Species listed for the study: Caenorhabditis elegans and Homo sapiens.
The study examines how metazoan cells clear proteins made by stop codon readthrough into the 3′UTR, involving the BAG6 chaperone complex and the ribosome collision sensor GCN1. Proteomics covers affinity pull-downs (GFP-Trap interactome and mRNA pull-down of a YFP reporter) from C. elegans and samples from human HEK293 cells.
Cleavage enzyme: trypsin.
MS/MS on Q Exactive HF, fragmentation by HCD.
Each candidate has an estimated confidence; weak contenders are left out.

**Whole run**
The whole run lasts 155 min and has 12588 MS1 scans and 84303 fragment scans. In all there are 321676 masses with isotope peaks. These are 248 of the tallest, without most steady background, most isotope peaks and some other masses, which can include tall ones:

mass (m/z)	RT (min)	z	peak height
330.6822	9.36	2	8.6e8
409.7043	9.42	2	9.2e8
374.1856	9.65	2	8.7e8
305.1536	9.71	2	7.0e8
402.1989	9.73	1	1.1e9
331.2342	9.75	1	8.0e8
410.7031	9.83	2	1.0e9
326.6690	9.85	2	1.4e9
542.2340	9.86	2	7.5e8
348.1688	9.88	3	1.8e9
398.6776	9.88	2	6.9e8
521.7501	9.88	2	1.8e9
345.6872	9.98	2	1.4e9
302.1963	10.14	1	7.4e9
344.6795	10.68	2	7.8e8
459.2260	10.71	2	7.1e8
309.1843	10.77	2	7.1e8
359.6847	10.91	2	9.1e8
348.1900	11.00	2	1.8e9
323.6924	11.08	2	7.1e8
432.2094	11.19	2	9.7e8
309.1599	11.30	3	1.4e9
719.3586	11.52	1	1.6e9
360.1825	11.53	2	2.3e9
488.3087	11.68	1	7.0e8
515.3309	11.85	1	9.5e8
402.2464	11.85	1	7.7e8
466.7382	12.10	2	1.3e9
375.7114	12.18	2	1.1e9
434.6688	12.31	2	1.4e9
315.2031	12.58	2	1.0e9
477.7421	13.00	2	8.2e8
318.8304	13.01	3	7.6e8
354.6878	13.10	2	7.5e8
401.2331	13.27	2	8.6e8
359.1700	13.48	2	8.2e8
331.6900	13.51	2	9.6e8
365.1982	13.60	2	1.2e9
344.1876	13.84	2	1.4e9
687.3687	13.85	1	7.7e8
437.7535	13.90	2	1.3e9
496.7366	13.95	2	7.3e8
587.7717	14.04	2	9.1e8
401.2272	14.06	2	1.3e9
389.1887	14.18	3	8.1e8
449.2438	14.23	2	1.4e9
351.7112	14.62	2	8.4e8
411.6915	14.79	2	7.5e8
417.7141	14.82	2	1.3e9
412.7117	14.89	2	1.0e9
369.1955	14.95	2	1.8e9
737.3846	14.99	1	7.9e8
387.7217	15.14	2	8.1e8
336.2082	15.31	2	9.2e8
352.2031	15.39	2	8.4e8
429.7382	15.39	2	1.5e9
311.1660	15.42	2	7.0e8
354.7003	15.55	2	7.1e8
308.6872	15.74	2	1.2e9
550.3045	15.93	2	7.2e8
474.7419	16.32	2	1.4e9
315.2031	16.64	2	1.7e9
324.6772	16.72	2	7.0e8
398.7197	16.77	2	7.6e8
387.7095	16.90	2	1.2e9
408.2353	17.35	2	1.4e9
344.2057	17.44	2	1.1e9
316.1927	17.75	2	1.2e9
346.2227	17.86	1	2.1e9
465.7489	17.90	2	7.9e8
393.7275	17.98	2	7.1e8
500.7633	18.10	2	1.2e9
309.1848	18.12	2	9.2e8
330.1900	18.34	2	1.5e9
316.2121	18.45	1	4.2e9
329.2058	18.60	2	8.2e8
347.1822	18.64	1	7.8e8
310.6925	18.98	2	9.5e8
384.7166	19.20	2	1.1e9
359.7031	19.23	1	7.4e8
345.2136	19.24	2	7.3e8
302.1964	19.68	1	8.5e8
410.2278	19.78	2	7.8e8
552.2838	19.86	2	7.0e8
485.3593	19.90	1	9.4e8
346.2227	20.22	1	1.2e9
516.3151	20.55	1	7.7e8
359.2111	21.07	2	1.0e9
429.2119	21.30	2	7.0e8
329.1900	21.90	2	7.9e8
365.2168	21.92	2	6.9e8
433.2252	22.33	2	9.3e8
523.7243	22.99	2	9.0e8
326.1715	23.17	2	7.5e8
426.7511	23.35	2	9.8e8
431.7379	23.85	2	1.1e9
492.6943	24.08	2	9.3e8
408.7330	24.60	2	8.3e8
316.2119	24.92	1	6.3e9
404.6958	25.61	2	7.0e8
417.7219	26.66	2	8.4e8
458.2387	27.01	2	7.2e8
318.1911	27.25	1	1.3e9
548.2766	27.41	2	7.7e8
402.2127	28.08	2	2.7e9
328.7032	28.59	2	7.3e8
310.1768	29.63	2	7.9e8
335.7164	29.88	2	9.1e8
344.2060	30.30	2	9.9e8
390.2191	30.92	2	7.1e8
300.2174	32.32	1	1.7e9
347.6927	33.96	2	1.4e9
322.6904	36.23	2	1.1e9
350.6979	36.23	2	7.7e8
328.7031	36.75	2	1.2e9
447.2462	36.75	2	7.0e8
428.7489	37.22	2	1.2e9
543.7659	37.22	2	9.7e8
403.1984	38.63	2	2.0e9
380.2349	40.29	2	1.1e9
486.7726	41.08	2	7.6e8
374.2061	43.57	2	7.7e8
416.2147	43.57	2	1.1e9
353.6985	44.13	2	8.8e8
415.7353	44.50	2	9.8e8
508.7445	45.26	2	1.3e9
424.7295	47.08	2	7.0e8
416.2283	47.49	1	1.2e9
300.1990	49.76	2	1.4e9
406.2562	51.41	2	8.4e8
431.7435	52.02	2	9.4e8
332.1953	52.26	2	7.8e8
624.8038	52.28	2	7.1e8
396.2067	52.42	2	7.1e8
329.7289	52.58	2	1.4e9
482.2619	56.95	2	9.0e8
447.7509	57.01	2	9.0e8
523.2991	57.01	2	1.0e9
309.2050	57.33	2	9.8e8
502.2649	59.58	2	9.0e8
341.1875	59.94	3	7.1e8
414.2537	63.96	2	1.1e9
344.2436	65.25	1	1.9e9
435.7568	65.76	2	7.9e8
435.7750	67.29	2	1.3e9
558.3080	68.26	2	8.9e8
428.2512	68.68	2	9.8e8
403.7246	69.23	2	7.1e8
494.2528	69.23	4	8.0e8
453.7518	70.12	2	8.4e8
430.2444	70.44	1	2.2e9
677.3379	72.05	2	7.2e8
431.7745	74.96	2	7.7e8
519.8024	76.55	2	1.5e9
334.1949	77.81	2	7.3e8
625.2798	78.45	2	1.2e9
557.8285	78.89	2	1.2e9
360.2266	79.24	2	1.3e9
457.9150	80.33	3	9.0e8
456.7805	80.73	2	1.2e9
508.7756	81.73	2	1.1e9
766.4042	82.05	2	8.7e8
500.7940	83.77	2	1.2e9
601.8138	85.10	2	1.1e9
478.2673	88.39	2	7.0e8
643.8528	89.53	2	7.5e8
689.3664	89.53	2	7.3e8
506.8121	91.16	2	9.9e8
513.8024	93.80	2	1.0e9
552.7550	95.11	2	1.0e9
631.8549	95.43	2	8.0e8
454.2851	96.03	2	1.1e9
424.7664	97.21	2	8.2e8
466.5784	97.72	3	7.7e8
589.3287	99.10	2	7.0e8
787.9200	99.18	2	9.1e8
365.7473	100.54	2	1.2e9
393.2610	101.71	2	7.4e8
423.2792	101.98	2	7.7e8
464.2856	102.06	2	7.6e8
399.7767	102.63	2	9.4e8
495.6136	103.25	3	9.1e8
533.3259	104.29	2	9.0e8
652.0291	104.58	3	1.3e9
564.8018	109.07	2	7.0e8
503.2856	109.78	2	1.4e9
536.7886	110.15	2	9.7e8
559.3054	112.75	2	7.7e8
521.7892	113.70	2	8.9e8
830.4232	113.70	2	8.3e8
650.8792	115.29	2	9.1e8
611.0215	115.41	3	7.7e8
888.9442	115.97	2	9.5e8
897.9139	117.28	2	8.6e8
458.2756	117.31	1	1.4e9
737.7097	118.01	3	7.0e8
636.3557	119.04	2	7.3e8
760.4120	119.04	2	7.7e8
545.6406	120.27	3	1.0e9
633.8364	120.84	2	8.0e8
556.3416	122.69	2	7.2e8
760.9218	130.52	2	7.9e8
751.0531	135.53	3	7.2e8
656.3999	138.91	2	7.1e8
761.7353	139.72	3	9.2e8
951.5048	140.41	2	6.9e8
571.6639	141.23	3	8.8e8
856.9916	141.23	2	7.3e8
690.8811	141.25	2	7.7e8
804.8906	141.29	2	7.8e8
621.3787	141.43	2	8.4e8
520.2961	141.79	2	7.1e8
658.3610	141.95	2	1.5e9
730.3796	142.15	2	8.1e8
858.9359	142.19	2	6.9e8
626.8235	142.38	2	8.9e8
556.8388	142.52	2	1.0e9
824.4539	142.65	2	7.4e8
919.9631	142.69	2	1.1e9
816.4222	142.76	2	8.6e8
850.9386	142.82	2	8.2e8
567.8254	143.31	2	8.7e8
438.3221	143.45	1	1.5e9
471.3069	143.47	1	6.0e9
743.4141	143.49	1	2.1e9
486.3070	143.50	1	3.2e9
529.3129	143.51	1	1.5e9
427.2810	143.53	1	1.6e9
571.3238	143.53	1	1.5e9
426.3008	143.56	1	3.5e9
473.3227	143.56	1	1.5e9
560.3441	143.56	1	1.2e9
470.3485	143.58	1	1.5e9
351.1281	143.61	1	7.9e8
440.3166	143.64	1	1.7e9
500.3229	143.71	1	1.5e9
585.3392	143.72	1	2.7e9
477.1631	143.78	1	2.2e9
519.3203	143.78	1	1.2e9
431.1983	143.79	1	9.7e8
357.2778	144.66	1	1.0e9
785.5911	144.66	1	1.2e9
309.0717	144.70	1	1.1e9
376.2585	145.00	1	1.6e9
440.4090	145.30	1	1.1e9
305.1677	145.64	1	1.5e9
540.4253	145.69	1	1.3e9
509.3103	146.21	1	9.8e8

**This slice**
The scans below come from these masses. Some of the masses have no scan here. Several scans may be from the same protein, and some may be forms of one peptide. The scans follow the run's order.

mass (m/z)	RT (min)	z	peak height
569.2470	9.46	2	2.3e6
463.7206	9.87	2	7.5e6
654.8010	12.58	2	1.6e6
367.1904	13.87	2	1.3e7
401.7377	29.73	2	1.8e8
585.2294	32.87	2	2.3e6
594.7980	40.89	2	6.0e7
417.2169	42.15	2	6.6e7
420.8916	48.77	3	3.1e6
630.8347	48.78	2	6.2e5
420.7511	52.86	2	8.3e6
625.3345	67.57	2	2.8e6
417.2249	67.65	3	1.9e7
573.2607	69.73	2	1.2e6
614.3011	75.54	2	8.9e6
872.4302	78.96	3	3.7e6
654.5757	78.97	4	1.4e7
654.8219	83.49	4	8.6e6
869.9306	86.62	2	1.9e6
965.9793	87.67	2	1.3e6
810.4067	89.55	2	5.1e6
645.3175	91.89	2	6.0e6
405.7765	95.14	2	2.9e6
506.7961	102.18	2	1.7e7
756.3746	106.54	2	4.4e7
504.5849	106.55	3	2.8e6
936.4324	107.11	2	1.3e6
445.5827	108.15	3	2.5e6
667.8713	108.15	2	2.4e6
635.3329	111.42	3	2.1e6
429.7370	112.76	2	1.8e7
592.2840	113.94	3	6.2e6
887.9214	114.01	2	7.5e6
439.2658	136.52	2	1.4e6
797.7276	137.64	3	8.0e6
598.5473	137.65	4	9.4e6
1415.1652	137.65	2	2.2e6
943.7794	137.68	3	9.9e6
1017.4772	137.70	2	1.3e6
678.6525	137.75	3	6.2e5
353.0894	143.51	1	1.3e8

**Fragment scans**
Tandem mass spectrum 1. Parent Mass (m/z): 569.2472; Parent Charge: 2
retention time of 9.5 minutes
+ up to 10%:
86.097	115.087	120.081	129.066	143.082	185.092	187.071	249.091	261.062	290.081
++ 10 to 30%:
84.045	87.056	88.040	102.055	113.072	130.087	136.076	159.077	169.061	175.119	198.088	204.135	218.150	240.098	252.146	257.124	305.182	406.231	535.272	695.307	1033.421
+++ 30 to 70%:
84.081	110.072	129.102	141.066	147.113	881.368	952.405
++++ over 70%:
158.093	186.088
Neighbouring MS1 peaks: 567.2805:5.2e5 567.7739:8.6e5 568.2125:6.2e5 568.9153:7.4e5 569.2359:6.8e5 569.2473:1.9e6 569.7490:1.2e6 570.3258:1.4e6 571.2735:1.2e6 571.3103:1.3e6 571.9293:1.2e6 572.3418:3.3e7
What each peak is: {"y1": 147.113, "y2": 218.150, "y3": 305.182, "y4": 406.231, "y5": 535.272, "y6": 695.307, "y8": 881.368, "y9": 952.405, "b2": 186.088, "b3": 257.124, "y1-H2O": 129.102, "y1-NH3": 130.087, "b2-NH3": 169.061, "b3-NH3": 240.098, "a1": 87.056, "a2": 158.093, "AA-CO internal": 115.087, "AG internal": 129.066, "SA-H2O internal": 141.066, "AA internal": 143.082, "SA internal": 159.077, "GE internal": 187.071, "EC(cam) internal": 290.081, "Imm-E-H2O": 84.045, "Imm-K-NH3": 84.081, "Imm-E": 102.055}
Proposed peptide: NAAGEC(cam)ETSAK (firm)
Source protein: Muscle M-line assembly protein unc-89 (unc-89, O01761)

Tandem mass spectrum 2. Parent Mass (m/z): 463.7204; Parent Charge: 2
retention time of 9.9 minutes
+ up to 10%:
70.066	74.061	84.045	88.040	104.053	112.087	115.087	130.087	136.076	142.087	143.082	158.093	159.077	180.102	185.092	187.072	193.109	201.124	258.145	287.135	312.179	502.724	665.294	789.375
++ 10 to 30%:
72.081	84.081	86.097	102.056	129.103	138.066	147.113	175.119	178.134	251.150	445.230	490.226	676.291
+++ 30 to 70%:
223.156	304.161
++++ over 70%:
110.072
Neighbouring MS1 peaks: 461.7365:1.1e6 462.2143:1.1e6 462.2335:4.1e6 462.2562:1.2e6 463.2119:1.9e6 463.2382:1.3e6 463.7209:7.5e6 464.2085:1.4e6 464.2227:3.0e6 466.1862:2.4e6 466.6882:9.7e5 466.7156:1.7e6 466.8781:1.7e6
What each peak is: {"y1": 175.119, "y2": 304.161, "y4": 490.226, "y6": 676.291, "y7": 789.375, "b2": 251.150, "y1-NH3": 158.093, "y2-NH3": 287.135, "a2": 223.156, "AD-CO internal": 159.077, "AD internal": 187.072, "Imm-E-H2O": 84.045, "Imm-L/I": 86.097, "Imm-D": 88.040, "Imm-E": 102.056, "Imm-H": 110.072, "Imm-R-NH3": 112.087}
Proposed peptide: HIADADER (firm)
Source protein: Muscle M-line assembly protein unc-89 (unc-89, O01761)

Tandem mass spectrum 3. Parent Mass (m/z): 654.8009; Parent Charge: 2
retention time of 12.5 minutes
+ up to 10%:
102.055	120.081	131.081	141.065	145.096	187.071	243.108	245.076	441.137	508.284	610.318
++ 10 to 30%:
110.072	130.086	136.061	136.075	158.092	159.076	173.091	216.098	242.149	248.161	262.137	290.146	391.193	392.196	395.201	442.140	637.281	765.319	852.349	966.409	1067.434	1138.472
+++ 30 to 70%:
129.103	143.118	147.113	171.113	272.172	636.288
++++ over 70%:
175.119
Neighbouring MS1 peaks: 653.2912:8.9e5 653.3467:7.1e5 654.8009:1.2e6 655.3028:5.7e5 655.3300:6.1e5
What each peak is: {"y1": 147.113, "y2": 248.161, "y6": 636.288, "y7": 765.319, "y8": 852.349, "y9": 966.409, "y10": 1067.434, "y11": 1138.472, "b2": 171.113, "b3": 242.149, "y1-H2O": 129.103, "y1-NH3": 130.086, "a2": 143.118, "Imm-E": 102.055}
Proposed peptide: AVATNSEGSDETK (firm)
Source protein: Muscle M-line assembly protein unc-89 (unc-89, O01761)

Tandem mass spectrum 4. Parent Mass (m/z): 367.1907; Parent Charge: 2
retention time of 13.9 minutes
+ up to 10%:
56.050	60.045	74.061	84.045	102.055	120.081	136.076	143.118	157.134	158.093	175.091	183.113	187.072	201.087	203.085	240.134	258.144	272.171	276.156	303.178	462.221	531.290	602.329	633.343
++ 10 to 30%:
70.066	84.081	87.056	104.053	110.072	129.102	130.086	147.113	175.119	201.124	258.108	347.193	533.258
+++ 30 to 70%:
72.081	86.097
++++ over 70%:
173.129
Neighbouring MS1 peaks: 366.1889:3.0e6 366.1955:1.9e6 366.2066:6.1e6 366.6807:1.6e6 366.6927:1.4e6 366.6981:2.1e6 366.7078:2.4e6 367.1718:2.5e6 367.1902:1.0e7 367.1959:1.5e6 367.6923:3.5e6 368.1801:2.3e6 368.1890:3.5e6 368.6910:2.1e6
What each peak is: {"y1": 147.113, "y1-H2O": 129.102, "y1-NH3": 130.086, "a1": 60.045, "Imm-V": 72.081, "Imm-E-H2O": 84.045, "Imm-K-NH3": 84.081, "Imm-E": 102.055}
Proposed peptide: SAAEEVK (speculative) or LSAADEK (speculative)
Source protein: Muscle M-line assembly protein unc-89 (unc-89, O01761) (or a close relative), if the peptide is right

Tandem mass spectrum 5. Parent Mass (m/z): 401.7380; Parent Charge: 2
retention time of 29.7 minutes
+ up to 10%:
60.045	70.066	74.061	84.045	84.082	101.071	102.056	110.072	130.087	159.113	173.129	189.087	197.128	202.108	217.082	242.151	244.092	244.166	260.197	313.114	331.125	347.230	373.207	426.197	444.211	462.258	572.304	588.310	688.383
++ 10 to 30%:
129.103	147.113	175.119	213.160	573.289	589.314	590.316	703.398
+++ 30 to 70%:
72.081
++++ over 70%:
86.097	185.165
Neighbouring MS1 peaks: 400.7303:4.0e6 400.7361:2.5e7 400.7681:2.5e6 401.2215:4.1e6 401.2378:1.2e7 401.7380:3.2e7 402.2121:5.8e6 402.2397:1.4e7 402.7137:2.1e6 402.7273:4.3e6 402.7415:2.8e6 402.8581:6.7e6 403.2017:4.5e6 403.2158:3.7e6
What each peak is: {"y1": 147.113, "y2": 260.197, "y3": 347.230, "y4": 462.258, "y5": 590.316, "y6": 703.398, "b2": 213.160, "y1-H2O": 129.103, "y1-NH3": 130.087, "y5-H2O": 572.304, "y5-NH3": 573.289, "a2": 185.165, "IQ internal": 242.151, "QD internal": 244.092, "QDS-H2O internal": 313.114, "QDS internal": 331.125, "IQDS internal": 444.211, "Imm-S": 60.045, "Imm-V": 72.081, "Imm-Q-NH3": 84.045, "Imm-K-NH3": 84.082, "Imm-L/I": 86.097, "Imm-Q": 101.071}
Proposed peptide: VIQDSIK (good)
Source protein: CaDmium Responsive (cdr-4, G5EDZ7)

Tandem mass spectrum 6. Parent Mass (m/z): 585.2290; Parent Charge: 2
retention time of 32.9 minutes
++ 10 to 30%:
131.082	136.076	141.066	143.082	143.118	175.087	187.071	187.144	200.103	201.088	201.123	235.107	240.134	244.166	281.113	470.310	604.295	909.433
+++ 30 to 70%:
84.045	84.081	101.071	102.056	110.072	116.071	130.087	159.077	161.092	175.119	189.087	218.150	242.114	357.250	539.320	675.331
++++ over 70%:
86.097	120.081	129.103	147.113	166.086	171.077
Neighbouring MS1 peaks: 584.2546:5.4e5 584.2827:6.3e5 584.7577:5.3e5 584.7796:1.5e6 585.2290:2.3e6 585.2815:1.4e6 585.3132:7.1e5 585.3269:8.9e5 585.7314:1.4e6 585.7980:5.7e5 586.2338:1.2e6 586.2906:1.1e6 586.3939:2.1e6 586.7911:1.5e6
What each peak is: {"y1": 166.086, "y2": 281.113, "b2-H2O": 240.134, "Imm-E-H2O": 84.045, "Imm-K-NH3": 84.081, "Imm-E": 102.056, "Imm-F": 120.081}
Proposed peptide: KEEEDEEDF (good)
Source protein: Potassium channel tetramerisation-type BTB domain-containing protein (CELE_F49H12.3, Q9N5S5)

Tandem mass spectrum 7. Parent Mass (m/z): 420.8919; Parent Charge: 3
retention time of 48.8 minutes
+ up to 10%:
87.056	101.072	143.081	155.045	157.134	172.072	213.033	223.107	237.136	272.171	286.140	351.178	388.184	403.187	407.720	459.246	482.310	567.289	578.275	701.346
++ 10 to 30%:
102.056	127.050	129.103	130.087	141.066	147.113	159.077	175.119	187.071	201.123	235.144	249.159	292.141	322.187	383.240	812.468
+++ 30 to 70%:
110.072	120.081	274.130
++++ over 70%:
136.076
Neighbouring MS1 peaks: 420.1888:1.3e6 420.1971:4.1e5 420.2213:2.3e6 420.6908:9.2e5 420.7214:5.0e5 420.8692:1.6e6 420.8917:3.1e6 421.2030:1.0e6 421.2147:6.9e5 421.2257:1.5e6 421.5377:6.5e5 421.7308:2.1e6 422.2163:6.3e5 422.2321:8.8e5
What each peak is: {"y1": 147.113, "y3": 383.240, "y4": 482.310, "y8": 812.468, "b2": 187.071, "b3": 286.140, "y1-H2O": 129.103, "y1-NH3": 130.087, "a2": 159.077, "VH internal": 237.136, "Imm-E": 102.056, "Imm-H": 110.072, "Imm-Y": 136.076}
Proposed peptide: GEVYSGSVVHVK (firm)
Source protein: Muscle M-line assembly protein unc-89 (unc-89, O01761)

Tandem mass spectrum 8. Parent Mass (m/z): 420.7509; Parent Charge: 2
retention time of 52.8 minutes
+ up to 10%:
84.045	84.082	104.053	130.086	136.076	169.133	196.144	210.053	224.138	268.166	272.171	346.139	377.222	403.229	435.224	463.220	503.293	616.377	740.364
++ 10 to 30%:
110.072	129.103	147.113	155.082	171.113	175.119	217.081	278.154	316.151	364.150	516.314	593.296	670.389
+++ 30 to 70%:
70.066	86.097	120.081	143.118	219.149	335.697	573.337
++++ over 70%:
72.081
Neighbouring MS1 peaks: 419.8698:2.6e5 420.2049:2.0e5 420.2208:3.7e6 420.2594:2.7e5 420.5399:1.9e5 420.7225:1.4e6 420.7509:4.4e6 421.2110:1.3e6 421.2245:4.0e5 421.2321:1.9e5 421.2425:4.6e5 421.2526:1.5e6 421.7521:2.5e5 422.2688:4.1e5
What each peak is: {"y1": 175.119, "y3": 403.229, "y4": 516.314, "y5": 573.337, "y6": 670.389, "y6 2+": 335.697, "b2": 171.113, "b3": 268.166, "a2": 143.118, "PG internal": 155.082, "Imm-P": 70.066, "Imm-V": 72.081, "Imm-E-H2O": 84.045, "Imm-L/I": 86.097}
Proposed peptide: AVPGLVER (fair) or AVPVADLR (speculative)
Source protein: DUF19 domain-containing protein (CELE_F55B11.3, O17893), if the peptide is right

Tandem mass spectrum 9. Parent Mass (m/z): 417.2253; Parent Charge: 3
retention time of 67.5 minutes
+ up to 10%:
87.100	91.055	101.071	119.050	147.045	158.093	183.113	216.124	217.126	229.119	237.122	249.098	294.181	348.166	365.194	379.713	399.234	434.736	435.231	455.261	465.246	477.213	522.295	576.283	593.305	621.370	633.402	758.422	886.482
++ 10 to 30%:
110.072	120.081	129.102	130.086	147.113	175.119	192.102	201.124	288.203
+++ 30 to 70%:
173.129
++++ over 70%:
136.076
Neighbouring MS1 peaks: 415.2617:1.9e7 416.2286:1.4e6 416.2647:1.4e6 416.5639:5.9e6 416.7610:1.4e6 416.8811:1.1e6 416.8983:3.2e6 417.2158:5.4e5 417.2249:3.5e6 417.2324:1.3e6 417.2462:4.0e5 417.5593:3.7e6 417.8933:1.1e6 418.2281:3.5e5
What each peak is: {"y1": 147.113, "y2": 294.181, "y4": 522.295, "y5": 621.370, "y6": 758.422, "y6 2+": 379.713, "y7": 886.482, "y1-H2O": 129.102, "y1-NH3": 130.086, "y7-H2O 2+": 434.736, "y7-NH3 2+": 435.231, "a2": 237.122, "TV-CO internal": 173.129, "TV-H2O internal": 183.113, "TV internal": 201.124, "VE internal": 229.119, "VQH internal": 365.194, "HVEV internal": 465.246, "Imm-Q": 101.071, "Imm-H": 110.072, "Imm-F": 120.081, "Imm-Y": 136.076}
Proposed peptide: YTVQHVEVFK (firm)
Source protein: Putative metalloproteinase inhibitor tag-225 (tag-225, Q21265)

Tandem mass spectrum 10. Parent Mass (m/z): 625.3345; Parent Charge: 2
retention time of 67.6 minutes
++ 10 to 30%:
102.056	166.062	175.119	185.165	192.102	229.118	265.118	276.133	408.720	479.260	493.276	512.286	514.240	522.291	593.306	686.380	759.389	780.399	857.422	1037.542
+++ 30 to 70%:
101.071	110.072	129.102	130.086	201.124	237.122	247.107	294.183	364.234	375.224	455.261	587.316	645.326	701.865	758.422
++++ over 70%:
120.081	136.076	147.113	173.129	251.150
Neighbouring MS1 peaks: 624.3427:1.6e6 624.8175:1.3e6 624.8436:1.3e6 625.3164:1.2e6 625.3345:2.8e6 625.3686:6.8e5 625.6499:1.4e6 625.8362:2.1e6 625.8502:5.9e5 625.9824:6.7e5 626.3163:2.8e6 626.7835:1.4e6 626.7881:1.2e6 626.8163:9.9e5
The same neutral mass as scan 9, in a different charge state and at about the same time. Shared peaks include that scan's y1, y2, y4 and y6.
What each peak is: {"y1": 147.113, "y2": 294.183, "y4": 522.291, "y6": 758.422, "y8 2+": 493.276, "b2": 265.118, "b7": 857.422, "y1-H2O": 129.102, "y1-NH3": 130.086, "b2-H2O": 247.107, "a2": 237.122, "Imm-Q": 101.071, "Imm-E": 102.056, "Imm-H": 110.072, "Imm-F": 120.081, "Imm-Y": 136.076}
Proposed peptide: YTVQHVEVFK (firm)
Source protein: Putative metalloproteinase inhibitor tag-225 (tag-225, Q21265)

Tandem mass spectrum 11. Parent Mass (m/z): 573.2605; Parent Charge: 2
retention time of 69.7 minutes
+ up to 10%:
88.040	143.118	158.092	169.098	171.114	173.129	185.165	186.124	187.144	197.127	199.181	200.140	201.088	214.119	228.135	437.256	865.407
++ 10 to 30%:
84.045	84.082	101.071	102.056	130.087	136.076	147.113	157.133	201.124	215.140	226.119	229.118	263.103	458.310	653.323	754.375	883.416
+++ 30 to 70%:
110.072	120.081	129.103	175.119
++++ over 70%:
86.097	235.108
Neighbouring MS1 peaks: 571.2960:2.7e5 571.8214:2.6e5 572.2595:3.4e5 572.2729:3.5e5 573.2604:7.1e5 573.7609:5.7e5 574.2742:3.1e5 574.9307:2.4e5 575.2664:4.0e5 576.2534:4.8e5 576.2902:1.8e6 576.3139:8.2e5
What each peak is: {"y1": 175.119, "y5": 653.323, "y6": 754.375, "y7": 883.416, "b2": 263.103, "y1-NH3": 158.092, "y7-H2O": 865.407, "a1": 88.040, "a2": 235.108, "Imm-E-H2O": 84.045, "Imm-E": 102.056, "Imm-F": 120.081, "Imm-Y": 136.076}
Proposed peptide: DFETSEYVR (firm)
Source protein: Muscle M-line assembly protein unc-89 (unc-89, O01761)

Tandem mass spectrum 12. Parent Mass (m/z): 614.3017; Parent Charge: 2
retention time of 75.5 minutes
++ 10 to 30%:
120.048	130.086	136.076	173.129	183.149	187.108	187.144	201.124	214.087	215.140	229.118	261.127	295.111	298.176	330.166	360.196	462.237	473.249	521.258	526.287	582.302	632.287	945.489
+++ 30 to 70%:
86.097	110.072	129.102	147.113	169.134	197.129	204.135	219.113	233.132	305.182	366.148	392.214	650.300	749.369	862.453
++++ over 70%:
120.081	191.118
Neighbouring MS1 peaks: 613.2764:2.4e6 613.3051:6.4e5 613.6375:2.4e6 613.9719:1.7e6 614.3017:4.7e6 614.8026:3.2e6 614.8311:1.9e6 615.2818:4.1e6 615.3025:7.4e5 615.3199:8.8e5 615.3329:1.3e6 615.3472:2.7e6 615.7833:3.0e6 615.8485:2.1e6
What each peak is: {"y1": 147.113, "y2": 204.135, "y3": 305.182, "y4": 392.214, "y5": 521.258, "y6": 650.300, "y7": 749.369, "y8": 862.453, "b2": 219.113, "b3": 366.148, "y1-H2O": 129.102, "y1-NH3": 130.086, "y2-NH3": 187.108, "y6-H2O": 632.287, "y9-CH4SO": 945.489, "a2": 191.118, "prec-CH4SO 2+": 582.302, "VE-CO internal": 201.124, "VE internal": 229.118, "M(ox)L-CO internal": 233.132, "M(ox)L internal": 261.127, "FM(ox) internal": 295.111, "M(ox)LV internal": 360.196, "Imm-L/I": 86.097, "Imm-F": 120.081}
Proposed peptide: AFM(ox)LVEESTGK (firm)
Source protein: MOSC domain-containing protein (CELE_F22B8.7, O45394)

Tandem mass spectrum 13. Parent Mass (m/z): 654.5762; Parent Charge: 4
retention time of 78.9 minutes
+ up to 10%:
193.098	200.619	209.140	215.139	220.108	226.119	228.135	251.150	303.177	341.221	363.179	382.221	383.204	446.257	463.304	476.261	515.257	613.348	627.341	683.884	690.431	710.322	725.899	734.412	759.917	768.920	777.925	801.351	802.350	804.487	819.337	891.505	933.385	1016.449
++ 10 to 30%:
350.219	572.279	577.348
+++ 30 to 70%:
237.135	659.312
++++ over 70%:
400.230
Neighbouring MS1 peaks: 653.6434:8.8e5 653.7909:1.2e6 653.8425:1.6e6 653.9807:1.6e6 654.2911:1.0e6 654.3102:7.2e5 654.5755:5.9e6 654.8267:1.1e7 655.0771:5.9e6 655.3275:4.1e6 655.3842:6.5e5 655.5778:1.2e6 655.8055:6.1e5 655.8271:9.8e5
What each peak is: {"y2": 303.177, "y3": 400.230, "y3 2+": 200.619, "y4": 515.257, "y5": 572.279, "y6": 659.312, "y7": 819.337, "y8": 933.385, "b2": 237.135, "b3": 350.219, "b4": 463.304, "b5": 577.348, "b6": 690.431, "b8": 891.505, "b8 2+": 446.257, "b11 2+": 627.341, "b12 2+": 683.884, "b13 2+": 734.412, "b14 2+": 777.925, "y3-H2O": 382.221, "y3-NH3": 383.204, "b13-NH3 2+": 725.899, "b14-H2O 2+": 768.920, "a2": 209.140, "IT internal": 215.139, "PQ internal": 226.119, "LN internal": 228.135, "HL internal": 251.150, "LLN internal": 341.221, "PQH internal": 363.179, "PQHI internal": 476.261}
Proposed peptide: VHLLNLNSPQHITSQNC(cam)SGDPQR (firm)
Source protein: Protein Skeletor (CELE_F20D1.3, Q93535)

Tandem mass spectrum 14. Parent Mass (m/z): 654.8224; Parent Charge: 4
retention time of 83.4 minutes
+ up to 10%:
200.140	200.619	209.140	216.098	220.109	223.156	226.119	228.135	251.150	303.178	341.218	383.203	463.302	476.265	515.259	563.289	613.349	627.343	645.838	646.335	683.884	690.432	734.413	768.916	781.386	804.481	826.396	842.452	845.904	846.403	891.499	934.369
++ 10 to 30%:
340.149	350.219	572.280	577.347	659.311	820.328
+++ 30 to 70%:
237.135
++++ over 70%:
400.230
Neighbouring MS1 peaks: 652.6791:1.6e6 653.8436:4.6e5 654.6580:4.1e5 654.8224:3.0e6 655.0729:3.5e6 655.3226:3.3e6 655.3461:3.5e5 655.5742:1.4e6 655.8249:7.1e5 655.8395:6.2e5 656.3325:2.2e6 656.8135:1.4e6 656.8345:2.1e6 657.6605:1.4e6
Against scan 13, this peptide measures about 0.98 Da heavier. The peaks in common include that scan's b12 2+, b13 2+, y2, y3, y3 2+, y4, y5 and y6. Shifted by that mass: scan 13's y8 to 934.369.
What each peak is: {"y2": 303.178, "y3": 400.230, "y3 2+": 200.619, "y4": 515.259, "y5": 572.280, "y6": 659.311, "y8": 934.369, "b2": 237.135, "b3": 350.219, "b4": 463.302, "b5": 577.347, "b6": 690.432, "b7": 804.481, "b8": 891.499, "b11 2+": 627.343, "b12 2+": 683.884, "b13 2+": 734.413, "y3-NH3": 383.203, "b14-H2O 2+": 768.916, "a2": 209.140, "LN-CO internal": 200.140, "SQ internal": 216.098, "HL-CO internal": 223.156, "PQ internal": 226.119, "LN internal": 228.135, "HL internal": 251.150, "LLN internal": 341.218, "PQHI internal": 476.265}
Proposed peptide: VHLLNLNSPQHITSQN(deam)C(cam)SGDPQR (good) or VHLLNLNSPQHITSQ(deam)NC(cam)SGDPQR (speculative)
Source protein: Protein Skeletor (CELE_F20D1.3, Q93535)

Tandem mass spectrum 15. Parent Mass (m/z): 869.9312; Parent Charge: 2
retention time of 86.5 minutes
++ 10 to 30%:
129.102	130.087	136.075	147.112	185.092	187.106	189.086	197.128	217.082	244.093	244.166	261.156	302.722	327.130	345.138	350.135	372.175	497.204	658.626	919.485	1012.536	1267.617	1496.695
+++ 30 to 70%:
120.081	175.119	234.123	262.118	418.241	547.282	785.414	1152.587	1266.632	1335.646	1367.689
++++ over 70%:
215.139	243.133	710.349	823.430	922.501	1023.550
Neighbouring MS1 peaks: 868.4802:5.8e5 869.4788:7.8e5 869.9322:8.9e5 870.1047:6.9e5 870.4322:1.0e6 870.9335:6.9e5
What each peak is: {"y1": 175.119, "y4": 418.241, "y5": 547.282, "y6": 710.349, "y7": 823.430, "y8": 922.501, "y9": 1023.550, "y10": 1152.587, "y11": 1266.632, "y12": 1367.689, "b2": 243.133, "b3": 372.175, "a2": 215.139, "SV internal": 187.106, "NE internal": 244.093, "ETN-H2O internal": 327.130, "ETN internal": 345.138, "YEG internal": 350.135, "Imm-Y": 136.075}
Proposed peptide: LEETNETVLYEGSVR (firm)
Source protein: Aspartate dehydrogenase domain-containing protein (CELE_F17C8.9, C0P278)

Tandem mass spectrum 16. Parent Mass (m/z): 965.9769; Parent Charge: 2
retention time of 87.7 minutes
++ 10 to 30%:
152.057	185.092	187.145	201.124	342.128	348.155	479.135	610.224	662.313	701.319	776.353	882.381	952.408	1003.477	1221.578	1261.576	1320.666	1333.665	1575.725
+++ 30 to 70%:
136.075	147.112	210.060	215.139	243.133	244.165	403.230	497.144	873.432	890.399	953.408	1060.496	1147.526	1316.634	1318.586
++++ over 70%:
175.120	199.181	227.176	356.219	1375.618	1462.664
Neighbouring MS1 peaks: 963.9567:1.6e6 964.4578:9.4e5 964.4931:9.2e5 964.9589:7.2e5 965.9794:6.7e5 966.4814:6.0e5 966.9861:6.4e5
What each peak is: {"y1": 175.120, "y3": 403.230, "y6": 662.313, "y7": 776.353, "y8": 890.399, "y9": 1003.477, "y10": 1060.496, "y11": 1147.526, "y12": 1261.576, "y13": 1318.586, "y14": 1375.618, "y15": 1462.664, "y16": 1575.725, "b2": 227.176, "b3": 356.219, "a2": 199.181, "LS internal": 201.124, "LE-CO internal": 215.139, "LE internal": 243.133}
Proposed peptide: ILELSGGNSGINNSGDVER (firm)
Source protein: CID domain-containing protein (nrd-1, O01864)

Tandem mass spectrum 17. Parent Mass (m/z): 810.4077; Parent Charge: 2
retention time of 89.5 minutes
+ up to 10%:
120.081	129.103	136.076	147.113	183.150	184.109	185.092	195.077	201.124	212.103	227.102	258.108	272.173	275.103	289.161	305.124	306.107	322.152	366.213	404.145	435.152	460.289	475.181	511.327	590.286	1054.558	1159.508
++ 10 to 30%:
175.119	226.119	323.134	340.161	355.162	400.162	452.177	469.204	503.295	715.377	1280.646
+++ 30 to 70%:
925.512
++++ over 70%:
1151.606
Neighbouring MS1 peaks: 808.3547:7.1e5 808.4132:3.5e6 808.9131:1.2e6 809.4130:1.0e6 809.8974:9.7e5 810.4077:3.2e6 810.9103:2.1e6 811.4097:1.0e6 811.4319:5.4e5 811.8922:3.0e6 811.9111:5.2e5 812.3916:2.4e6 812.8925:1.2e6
What each peak is: {"y1": 175.119, "y4": 503.295, "y6": 715.377, "y8": 925.512, "y9": 1054.558, "y10": 1151.606, "y11": 1280.646, "b2": 212.103, "b3": 340.161, "b4": 469.204, "b2-NH3": 195.077, "b3-H2O": 322.152, "b3-NH3": 323.134, "b4-NH3": 452.177, "a2": 184.109, "LS internal": 201.124, "PQ internal": 226.119, "EP internal": 227.102, "QE internal": 258.108, "PQE internal": 355.162}
Proposed peptide: NPQEPEPLPDLSQR (firm)
Source protein: Transmembrane protein (CELE_T01G1.2, O45723)

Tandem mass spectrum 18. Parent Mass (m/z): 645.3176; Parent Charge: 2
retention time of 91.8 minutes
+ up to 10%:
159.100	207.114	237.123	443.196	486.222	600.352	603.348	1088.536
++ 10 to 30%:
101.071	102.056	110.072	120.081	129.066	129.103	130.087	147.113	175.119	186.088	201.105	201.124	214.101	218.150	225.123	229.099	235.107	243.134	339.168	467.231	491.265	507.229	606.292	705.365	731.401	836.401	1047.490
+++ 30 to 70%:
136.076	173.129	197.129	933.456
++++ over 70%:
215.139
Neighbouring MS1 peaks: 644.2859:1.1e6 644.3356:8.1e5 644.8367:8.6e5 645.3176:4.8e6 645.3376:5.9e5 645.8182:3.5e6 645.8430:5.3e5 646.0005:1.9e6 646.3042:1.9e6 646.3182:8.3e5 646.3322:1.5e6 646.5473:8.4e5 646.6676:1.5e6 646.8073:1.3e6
What each peak is: {"y1": 147.113, "y2": 218.150, "y4": 491.265, "y5": 606.292, "y6": 705.365, "y7": 836.401, "y8": 933.456, "y8 2+": 467.231, "y9": 1047.490, "b2": 243.134, "y1-H2O": 129.103, "y1-NH3": 130.087, "y2-NH3": 201.124, "b2-H2O": 225.123, "b3-H2O": 339.168, "a1": 102.056, "a2": 215.139, "PM-CO internal": 201.105, "PM internal": 229.099, "PMVD internal": 443.196}
Proposed peptide: EINPMVDC(cam)IAK (firm)
Source protein: DUF19 domain-containing protein (CELE_F55B11.3, O17893)

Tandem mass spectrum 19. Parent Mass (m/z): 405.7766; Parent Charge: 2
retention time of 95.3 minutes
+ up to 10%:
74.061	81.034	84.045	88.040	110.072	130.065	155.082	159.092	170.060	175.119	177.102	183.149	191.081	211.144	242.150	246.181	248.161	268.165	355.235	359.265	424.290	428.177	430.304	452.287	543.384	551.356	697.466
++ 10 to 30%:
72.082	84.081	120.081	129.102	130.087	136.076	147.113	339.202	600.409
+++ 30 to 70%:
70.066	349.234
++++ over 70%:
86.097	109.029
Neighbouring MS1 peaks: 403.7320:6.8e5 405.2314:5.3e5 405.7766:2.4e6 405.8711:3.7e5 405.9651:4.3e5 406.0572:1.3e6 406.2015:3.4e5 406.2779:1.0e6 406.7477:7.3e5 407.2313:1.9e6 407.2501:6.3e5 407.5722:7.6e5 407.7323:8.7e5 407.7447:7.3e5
What each peak is: {"y1": 147.113, "y2": 246.181, "y3": 359.265, "y4": 430.304, "y5": 543.384, "y6": 600.409, "y7": 697.466, "y7 2+": 349.234, "b2": 211.144, "b3": 268.165, "b5": 452.287, "y1-H2O": 129.102, "y1-NH3": 130.087, "a2": 183.149, "a5": 424.290, "PG internal": 155.082, "GIA internal": 242.150, "PGIA internal": 339.202, "GIAI internal": 355.235, "PGIAIV internal": 551.356, "Imm-P": 70.066, "Imm-V": 72.082, "Imm-K-NH3": 84.081, "Imm-L/I": 86.097}
Proposed peptide: LPGIAIVK (firm)
Source protein: Muscle M-line assembly protein unc-89 (unc-89, O01761)

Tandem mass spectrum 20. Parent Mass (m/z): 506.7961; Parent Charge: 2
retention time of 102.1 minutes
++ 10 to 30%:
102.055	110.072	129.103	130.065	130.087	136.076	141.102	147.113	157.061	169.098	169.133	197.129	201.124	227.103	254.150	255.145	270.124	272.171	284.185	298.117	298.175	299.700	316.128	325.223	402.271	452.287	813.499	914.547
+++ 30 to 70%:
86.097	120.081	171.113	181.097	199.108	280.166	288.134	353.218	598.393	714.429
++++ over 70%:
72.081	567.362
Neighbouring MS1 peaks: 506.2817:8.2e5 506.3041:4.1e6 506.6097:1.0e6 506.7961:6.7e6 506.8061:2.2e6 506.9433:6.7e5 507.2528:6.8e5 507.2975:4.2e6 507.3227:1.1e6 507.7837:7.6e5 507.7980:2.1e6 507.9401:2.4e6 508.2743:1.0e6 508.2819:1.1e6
What each peak is: {"y1": 147.113, "y4": 402.271, "y6": 598.393, "y6 2+": 299.700, "b2": 316.128, "y1-H2O": 129.103, "y1-NH3": 130.087, "b2-H2O": 298.117, "a1": 102.055, "a2": 288.134, "PVG internal": 254.150, "VPVG internal": 353.218, "PVGVV internal": 452.287, "Imm-V": 72.081}
Proposed peptide: EWVPVGVVK (firm)
Source protein: MOSC domain-containing protein (CELE_F22B8.7, O45394)

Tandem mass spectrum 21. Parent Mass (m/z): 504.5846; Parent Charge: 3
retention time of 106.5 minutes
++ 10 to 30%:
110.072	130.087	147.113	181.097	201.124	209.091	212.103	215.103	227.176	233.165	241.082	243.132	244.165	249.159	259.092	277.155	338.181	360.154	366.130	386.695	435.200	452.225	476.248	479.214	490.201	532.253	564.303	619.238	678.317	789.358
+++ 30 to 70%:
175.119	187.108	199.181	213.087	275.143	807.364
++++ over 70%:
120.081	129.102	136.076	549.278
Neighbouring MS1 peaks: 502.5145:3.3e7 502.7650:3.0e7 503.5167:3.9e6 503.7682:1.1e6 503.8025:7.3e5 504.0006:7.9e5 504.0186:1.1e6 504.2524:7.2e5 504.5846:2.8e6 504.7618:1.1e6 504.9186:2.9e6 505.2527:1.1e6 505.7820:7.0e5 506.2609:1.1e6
What each peak is: {"y1": 175.119, "y2": 338.181, "y3": 452.225, "y4": 549.278, "y4 2+": 275.143, "y5": 678.317, "y6": 807.364, "b2": 227.176, "y3-NH3": 435.200, "y4-NH3": 532.253, "y6-H2O": 789.358, "a2": 199.181, "LS internal": 201.124, "PN internal": 212.103, "EE-H2O internal": 241.082, "IE internal": 243.132, "YI-CO internal": 249.159, "EE internal": 259.092, "YI internal": 277.155, "SDY internal": 366.130, "LSDY internal": 479.214, "Imm-Y": 136.076}
Proposed peptide: LLSDYIEEPNYR (firm)
Source protein: MOSC domain-containing protein (CELE_F22B8.7, O45394)

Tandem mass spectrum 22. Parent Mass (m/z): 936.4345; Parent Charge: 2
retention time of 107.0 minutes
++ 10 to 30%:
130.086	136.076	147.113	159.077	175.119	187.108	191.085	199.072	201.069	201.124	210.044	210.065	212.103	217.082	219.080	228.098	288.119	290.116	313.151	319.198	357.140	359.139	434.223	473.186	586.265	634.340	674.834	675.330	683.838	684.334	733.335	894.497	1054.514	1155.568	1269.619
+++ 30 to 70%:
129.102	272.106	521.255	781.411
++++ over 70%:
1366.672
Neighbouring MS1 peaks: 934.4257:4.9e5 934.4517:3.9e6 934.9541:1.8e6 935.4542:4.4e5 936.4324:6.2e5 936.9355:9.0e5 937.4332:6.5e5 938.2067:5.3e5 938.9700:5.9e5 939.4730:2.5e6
What each peak is: {"y1": 147.113, "y3": 319.198, "y4": 434.223, "y5": 521.255, "y6": 634.340, "y7": 781.411, "y8": 894.497, "y9": 1054.514, "y10": 1155.568, "y11": 1269.619, "y12": 1366.672, "y12 2+": 683.838, "b2": 219.080, "b3": 290.116, "y1-H2O": 129.102, "y1-NH3": 130.086, "y2-NH3": 201.124, "y12-H2O 2+": 674.834, "y12-NH3 2+": 675.330, "b2-H2O": 201.069, "b3-H2O": 272.106, "b4-H2O": 359.139, "a2": 191.085, "SA internal": 159.077, "SE-H2O internal": 199.072, "PN internal": 212.103, "SE internal": 217.082, "ASE internal": 288.119, "PNT internal": 313.151, "PNTC(cam)I internal": 586.265, "PNTC(cam)IF internal": 733.335, "y12 2+ M+1": 684.334}
Proposed peptide: MSASEPNTC(cam)IFLSDTAK (firm)
Source protein: Tryptophan--tRNA ligase, cytoplasmic (wars-1, G5EDY2)

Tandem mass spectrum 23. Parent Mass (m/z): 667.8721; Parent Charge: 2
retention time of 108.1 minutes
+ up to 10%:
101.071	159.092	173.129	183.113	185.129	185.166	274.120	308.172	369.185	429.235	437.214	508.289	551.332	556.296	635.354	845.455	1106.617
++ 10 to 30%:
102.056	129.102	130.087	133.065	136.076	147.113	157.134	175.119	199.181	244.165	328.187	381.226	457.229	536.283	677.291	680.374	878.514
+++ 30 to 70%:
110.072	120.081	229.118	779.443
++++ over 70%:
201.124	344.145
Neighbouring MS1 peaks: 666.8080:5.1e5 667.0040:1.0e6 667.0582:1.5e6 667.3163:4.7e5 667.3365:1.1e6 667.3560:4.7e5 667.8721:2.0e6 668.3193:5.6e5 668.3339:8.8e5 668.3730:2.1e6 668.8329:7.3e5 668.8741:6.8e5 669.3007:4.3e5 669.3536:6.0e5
What each peak is: {"y1": 147.113, "y2": 244.165, "y3": 381.226, "y5": 551.332, "y6": 680.374, "y7": 779.443, "y8": 878.514, "y10": 1106.617, "b2": 229.118, "b3": 344.145, "b4": 457.229, "b5": 556.296, "y1-H2O": 129.102, "y1-NH3": 130.087, "a2": 201.124, "a4": 429.235, "VAH internal": 308.172, "DLV internal": 328.187, "EVAH internal": 437.214, "Imm-E": 102.056, "Imm-H": 110.072}
Proposed peptide: DIDLVVEVAHPK (firm)
Source protein: Aspartate dehydrogenase domain-containing protein (CELE_F17C8.9, C0P278)

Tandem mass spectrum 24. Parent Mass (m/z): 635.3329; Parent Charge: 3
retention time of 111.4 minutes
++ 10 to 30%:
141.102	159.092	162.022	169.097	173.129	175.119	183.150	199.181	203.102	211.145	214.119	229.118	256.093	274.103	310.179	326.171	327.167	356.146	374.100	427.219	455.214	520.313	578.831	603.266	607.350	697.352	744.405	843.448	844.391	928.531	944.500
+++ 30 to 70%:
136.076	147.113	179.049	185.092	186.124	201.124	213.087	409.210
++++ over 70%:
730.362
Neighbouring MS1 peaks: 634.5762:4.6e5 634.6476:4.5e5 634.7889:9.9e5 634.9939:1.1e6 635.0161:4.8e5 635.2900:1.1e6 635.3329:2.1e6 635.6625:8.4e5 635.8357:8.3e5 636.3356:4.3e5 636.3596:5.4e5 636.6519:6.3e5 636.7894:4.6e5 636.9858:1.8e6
What each peak is: {"y1": 147.113, "y2": 310.179, "y4": 520.313, "y5": 607.350, "y6": 744.405, "y8": 928.531, "b3": 274.103, "b3-H2O": 256.093, "Imm-Y": 136.076}
Proposed peptide: GDTVQM(ox)DVIALHSPLYK with an M+1 precursor (fair)
Source protein: Muscle M-line assembly protein unc-89 (unc-89, O01761), if the peptide is right

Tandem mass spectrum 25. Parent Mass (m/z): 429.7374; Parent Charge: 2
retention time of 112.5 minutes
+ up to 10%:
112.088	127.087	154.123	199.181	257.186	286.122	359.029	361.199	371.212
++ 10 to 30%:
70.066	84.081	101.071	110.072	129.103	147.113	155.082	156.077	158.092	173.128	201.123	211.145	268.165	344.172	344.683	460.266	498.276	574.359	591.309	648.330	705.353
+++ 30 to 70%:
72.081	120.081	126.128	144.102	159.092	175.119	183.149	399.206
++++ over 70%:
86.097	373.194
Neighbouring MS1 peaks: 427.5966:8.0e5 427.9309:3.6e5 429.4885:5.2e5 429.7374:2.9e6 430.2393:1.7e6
What each peak is: -
Proposed peptide: no peptide assigned

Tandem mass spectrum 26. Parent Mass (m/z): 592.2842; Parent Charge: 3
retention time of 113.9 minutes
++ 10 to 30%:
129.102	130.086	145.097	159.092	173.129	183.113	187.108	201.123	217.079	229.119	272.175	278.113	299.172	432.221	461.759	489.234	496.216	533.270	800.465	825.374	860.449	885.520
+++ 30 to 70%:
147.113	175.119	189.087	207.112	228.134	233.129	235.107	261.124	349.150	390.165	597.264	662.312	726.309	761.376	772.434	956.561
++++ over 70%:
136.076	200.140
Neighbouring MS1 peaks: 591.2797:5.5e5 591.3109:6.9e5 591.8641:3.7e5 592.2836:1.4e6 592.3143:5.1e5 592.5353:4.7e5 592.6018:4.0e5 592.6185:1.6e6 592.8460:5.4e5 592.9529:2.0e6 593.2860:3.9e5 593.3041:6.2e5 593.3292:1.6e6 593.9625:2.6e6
What each peak is: {"y1": 175.119, "y4": 496.216, "y5": 597.264, "y6": 726.309, "y7": 825.374, "b2": 235.107, "b3": 349.150, "y4-CH4SO": 432.221, "y5-CH4SO": 533.270, "y6-CH4SO": 662.312, "y7-CH4SO": 761.376, "y8-CH4SO": 860.449, "a2": 207.112, "PYE internal": 390.165, "PYEV internal": 489.234, "Imm-Y": 136.076}
Proposed peptide: AYNIPYEVVETSM(ox)SR (firm)
Source protein: CaDmium Responsive (cdr-4, G5EDZ7)

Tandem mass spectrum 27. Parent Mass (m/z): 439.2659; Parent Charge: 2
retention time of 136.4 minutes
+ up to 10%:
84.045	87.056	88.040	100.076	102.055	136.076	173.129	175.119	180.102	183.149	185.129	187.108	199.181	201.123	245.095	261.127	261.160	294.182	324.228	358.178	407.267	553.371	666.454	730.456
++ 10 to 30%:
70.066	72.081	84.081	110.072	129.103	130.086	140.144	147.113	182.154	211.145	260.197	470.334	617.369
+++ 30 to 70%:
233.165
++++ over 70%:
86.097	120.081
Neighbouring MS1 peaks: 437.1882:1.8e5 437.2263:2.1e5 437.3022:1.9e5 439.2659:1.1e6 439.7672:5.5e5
What each peak is: {"y1": 147.113, "y2": 260.197, "y4": 470.334, "y5": 617.369, "y6": 730.456, "b2": 261.160, "y1-H2O": 129.103, "y1-NH3": 130.086, "y5-CH4SO": 553.371, "y6-CH4SO": 666.454, "a2": 233.165, "prec-CH4SO 2+": 407.267, "PL-CO internal": 183.149, "PL internal": 211.145, "M(ox)P internal": 245.095, "LM(ox) internal": 261.127, "PLL internal": 324.228, "LM(ox)P internal": 358.178, "Imm-P": 70.066, "Imm-K-NH3": 84.081, "Imm-L/I": 86.097, "Imm-F": 120.081}
Proposed peptide: FLM(ox)PLLK (firm)
Source protein: CID domain-containing protein (nrd-1, O01864)

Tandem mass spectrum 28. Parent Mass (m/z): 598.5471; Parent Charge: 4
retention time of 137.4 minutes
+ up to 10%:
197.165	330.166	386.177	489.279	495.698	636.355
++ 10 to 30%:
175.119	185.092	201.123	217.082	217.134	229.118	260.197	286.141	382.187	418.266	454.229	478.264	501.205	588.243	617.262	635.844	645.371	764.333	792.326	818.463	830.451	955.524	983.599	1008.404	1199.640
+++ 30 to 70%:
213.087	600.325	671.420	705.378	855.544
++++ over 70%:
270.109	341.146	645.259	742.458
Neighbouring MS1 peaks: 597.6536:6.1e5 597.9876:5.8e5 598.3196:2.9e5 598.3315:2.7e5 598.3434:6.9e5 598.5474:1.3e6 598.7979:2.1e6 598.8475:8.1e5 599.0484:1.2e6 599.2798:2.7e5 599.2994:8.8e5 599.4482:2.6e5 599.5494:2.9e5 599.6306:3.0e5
What each peak is: {"y2": 260.197, "y4": 418.266, "y7": 705.378, "y8": 818.463, "y9": 955.524, "y9 2+": 478.264, "y11": 1199.640, "y11 2+": 600.325, "y12 2+": 635.844, "b3": 386.177, "b4": 501.205, "b5": 588.243, "b6": 645.259, "b7": 792.326, "b9": 1008.404, "y4-NH3 2+": 201.123, "b9-H2O 2+": 495.698, "a6": 617.262, "a7": 764.333, "TDL internal": 330.166, "PFH internal": 382.187}
Proposed peptide: RNDDSGFTDLAPFHIATDASLK (firm)
Source protein: MOSC domain-containing protein (CELE_F22B8.7, O45394)

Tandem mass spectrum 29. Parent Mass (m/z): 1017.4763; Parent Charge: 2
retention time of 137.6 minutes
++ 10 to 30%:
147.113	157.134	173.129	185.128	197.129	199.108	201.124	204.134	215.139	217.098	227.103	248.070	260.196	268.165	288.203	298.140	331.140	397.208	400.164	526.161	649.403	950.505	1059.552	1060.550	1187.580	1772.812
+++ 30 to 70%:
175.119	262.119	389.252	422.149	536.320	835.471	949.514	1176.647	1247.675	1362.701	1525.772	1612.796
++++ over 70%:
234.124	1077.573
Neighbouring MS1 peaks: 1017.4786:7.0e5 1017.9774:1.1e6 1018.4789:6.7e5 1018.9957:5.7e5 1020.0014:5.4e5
What each peak is: {"y1": 175.119, "y2": 288.203, "y3": 389.252, "y4": 536.320, "y5": 649.403, "y7": 835.471, "y8": 949.514, "y9": 1077.573, "y10": 1176.647, "y11": 1247.675, "y12": 1362.701, "y13": 1525.772, "y14": 1612.796, "y15": 1772.812, "b2": 262.119, "b3": 422.149, "y9-H2O": 1059.552, "y9-NH3": 1060.550, "a2": 234.124, "TI-H2O internal": 197.129, "TI internal": 215.139, "C(cam)S internal": 248.070, "C(cam)SYD internal": 526.161}
Proposed peptide: NFC(cam)SYDAVQNGEIFTIR (firm)
Source protein: NIM-2 protein (CELE_F54D5.3, Q20769)

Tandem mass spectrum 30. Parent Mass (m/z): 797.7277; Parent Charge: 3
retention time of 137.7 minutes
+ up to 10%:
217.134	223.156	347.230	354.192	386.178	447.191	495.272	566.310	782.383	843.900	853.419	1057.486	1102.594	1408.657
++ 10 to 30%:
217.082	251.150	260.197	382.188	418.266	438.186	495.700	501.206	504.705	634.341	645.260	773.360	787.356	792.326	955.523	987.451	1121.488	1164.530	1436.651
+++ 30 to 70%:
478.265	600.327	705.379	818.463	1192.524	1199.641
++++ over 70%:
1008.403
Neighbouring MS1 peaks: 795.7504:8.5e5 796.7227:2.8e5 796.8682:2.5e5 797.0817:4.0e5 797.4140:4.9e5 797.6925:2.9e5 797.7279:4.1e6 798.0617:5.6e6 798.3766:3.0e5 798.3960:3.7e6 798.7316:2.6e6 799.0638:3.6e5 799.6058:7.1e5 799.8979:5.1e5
Same neutral mass as scan 28, in a different charge state and at about the same time. Shared peaks include scan 28's y2, y4, y7, y8, y9, y9 2+, y11 and y11 2+.
What each peak is: {"y2": 260.197, "y3": 347.230, "y4": 418.266, "y6": 634.341, "y7": 705.379, "y8": 818.463, "y9": 955.523, "y9 2+": 478.265, "y10": 1102.594, "y11": 1199.641, "y11 2+": 600.327, "b3": 386.178, "b4": 501.206, "b6": 645.260, "b7": 792.326, "b8 2+": 447.191, "b9": 1008.403, "b9 2+": 504.705, "b10": 1121.488, "b11": 1192.524, "b13": 1436.651, "b14 2+": 787.356, "b15 2+": 843.900, "b18 2+": 987.451, "b8-H2O 2+": 438.186, "b9-H2O 2+": 495.700, "b20-H2O 2+": 1057.486, "a11": 1164.530, "a13": 1408.657, "TD internal": 217.082, "HI-CO internal": 223.156, "HI internal": 251.150, "PFH internal": 382.188, "PFHI internal": 495.272, "PFHIA internal": 566.310}
Proposed peptide: RNDDSGFTDLAPFHIATDASLK (firm)
Source protein: MOSC domain-containing protein (CELE_F22B8.7, O45394)

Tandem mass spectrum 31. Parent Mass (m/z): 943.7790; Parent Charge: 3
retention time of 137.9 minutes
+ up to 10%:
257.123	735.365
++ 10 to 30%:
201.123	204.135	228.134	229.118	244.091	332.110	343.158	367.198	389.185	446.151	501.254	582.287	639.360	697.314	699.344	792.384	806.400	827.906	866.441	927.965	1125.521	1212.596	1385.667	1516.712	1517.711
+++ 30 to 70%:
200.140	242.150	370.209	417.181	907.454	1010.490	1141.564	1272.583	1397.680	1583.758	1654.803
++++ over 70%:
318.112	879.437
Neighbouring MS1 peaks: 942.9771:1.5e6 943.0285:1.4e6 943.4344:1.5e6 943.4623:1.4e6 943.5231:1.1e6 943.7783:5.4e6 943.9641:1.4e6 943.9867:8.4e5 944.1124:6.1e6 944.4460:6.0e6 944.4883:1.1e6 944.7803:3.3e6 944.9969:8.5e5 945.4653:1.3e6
What each peak is: {"y2": 204.135, "y3": 367.198, "y5": 582.287, "y6": 697.314, "y8": 907.454, "y10": 1141.564, "y11": 1212.596, "y13": 1397.680, "y13 2+": 699.344, "y14": 1583.758, "y14 2+": 792.384, "y15": 1654.803, "y15 2+": 827.906, "y17 2+": 927.965, "b2": 318.112, "b3": 417.181, "a3": 389.185, "QV-CO internal": 200.140, "TV internal": 201.123, "QV internal": 228.134, "DI internal": 229.118, "GQA internal": 257.123, "SED internal": 332.110, "NSED internal": 446.151}
Proposed peptide: (ac)-M(ox)QVNSEDITVAWGQAPHPLDSQYGK (firm)
Source protein: Protein Skeletor (CELE_F20D1.3, Q93535)

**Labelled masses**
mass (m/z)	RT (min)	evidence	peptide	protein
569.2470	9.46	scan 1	NAAGEC(cam)ETSAK	unc-89
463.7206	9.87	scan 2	HIADADER	unc-89
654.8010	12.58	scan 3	AVATNSEGSDETK	unc-89
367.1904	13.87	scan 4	SAAEEVK (only a guess)	unc-89 (or a close relative), if the peptide is right
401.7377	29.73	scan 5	VIQDSIK	cdr-4
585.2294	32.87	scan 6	KEEEDEEDF	Potassium channel tetramerisation-type BTB domain-containing protein (Q9N5S5)
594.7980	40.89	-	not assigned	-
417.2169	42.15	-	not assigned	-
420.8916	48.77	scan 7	GEVYSGSVVHVK	unc-89
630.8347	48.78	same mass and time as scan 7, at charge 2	GEVYSGSVVHVK	unc-89
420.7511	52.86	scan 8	AVPGLVER (uncertain)	DUF19 domain-containing protein (O17893), if the peptide is right
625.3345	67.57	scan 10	YTVQHVEVFK	tag-225
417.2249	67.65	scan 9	YTVQHVEVFK	tag-225
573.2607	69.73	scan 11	DFETSEYVR	unc-89
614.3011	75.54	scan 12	AFM(ox)LVEESTGK	MOSC domain-containing protein (O45394)
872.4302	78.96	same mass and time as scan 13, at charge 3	VHLLNLNSPQHITSQNC(cam)SGDPQR	Protein Skeletor (Q93535)
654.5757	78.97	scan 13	VHLLNLNSPQHITSQNC(cam)SGDPQR	Protein Skeletor (Q93535)
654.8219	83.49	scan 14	VHLLNLNSPQHITSQN(deam)C(cam)SGDPQR (site uncertain)	Protein Skeletor (Q93535)
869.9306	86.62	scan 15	LEETNETVLYEGSVR	Aspartate dehydrogenase domain-containing protein (C0P278)
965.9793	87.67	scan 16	ILELSGGNSGINNSGDVER	nrd-1
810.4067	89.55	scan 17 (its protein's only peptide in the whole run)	NPQEPEPLPDLSQR	Transmembrane protein (O45723) (rests on one peptide)
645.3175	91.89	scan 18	EINPMVDC(cam)IAK	DUF19 domain-containing protein (O17893)
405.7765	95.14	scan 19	LPGIAIVK	unc-89
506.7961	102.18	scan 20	EWVPVGVVK	MOSC domain-containing protein (O45394)
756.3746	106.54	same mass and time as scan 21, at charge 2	LLSDYIEEPNYR	MOSC domain-containing protein (O45394)
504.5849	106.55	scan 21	LLSDYIEEPNYR	MOSC domain-containing protein (O45394)
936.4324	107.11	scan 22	MSASEPNTC(cam)IFLSDTAK	wars-1
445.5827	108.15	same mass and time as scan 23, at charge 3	DIDLVVEVAHPK	Aspartate dehydrogenase domain-containing protein (C0P278)
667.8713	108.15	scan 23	DIDLVVEVAHPK	Aspartate dehydrogenase domain-containing protein (C0P278)
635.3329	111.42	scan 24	GDTVQM(ox)DVIALHSPLYK with an M+1 precursor (uncertain)	unc-89, if the peptide is right
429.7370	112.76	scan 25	not assigned	-
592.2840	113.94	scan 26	AYNIPYEVVETSM(ox)SR	cdr-4
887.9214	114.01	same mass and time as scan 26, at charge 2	AYNIPYEVVETSM(ox)SR	cdr-4
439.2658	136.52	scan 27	FLM(ox)PLLK	nrd-1
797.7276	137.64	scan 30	RNDDSGFTDLAPFHIATDASLK	MOSC domain-containing protein (O45394)
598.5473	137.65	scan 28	RNDDSGFTDLAPFHIATDASLK	MOSC domain-containing protein (O45394)
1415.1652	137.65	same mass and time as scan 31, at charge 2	(ac)-M(ox)QVNSEDITVAWGQAPHPLDSQYGK	Protein Skeletor (Q93535)
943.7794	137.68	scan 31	(ac)-M(ox)QVNSEDITVAWGQAPHPLDSQYGK	Protein Skeletor (Q93535)
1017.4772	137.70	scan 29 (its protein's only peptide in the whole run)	NFC(cam)SYDAVQNGEIFTIR	NIM-2 protein (Q20769) (rests on one peptide)
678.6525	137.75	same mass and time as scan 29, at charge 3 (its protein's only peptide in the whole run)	NFC(cam)SYDAVQNGEIFTIR	NIM-2 protein (Q20769) (rests on one peptide)
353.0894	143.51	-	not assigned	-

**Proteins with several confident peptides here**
- Scans 1, 2, 3, 7, 11 and 19: 6 peptides of Muscle M-line assembly protein unc-89 (unc-89, O01761). These scans cover residues 431-439, 1116-1128, 2249-2259, 4488-4495, 5049-5060 and 6136-6143 of its 8081 residues. Scans 4 and 24 may belong here too.
- Scans 5 and 26: 2 peptides of CaDmium Responsive (cdr-4, G5EDZ7). These scans cover residues 73-87 and 211-217 of its 277 residues.
- Scans 12, 20, 21, 28 and 30: 4 peptides of MOSC domain-containing protein (CELE_F22B8.7, O45394). These scans cover residues 38-46, 80-90, 158-169 and 197-218 of its 339 residues.
- Scans 13, 14 and 31: 2 peptides of Protein Skeletor (CELE_F20D1.3, Q93535). These scans cover residues 1-25 and 225-247 of its 463 residues.
- Scans 15 and 23: 2 peptides of Aspartate dehydrogenase domain-containing protein (CELE_F17C8.9, C0P278). These scans cover residues 57-68 and 162-176 of its 271 residues.
- Scans 16 and 27: 2 peptides of CID domain-containing protein (nrd-1, O01864). These scans cover residues 95-101 and 474-492 of its 988 residues.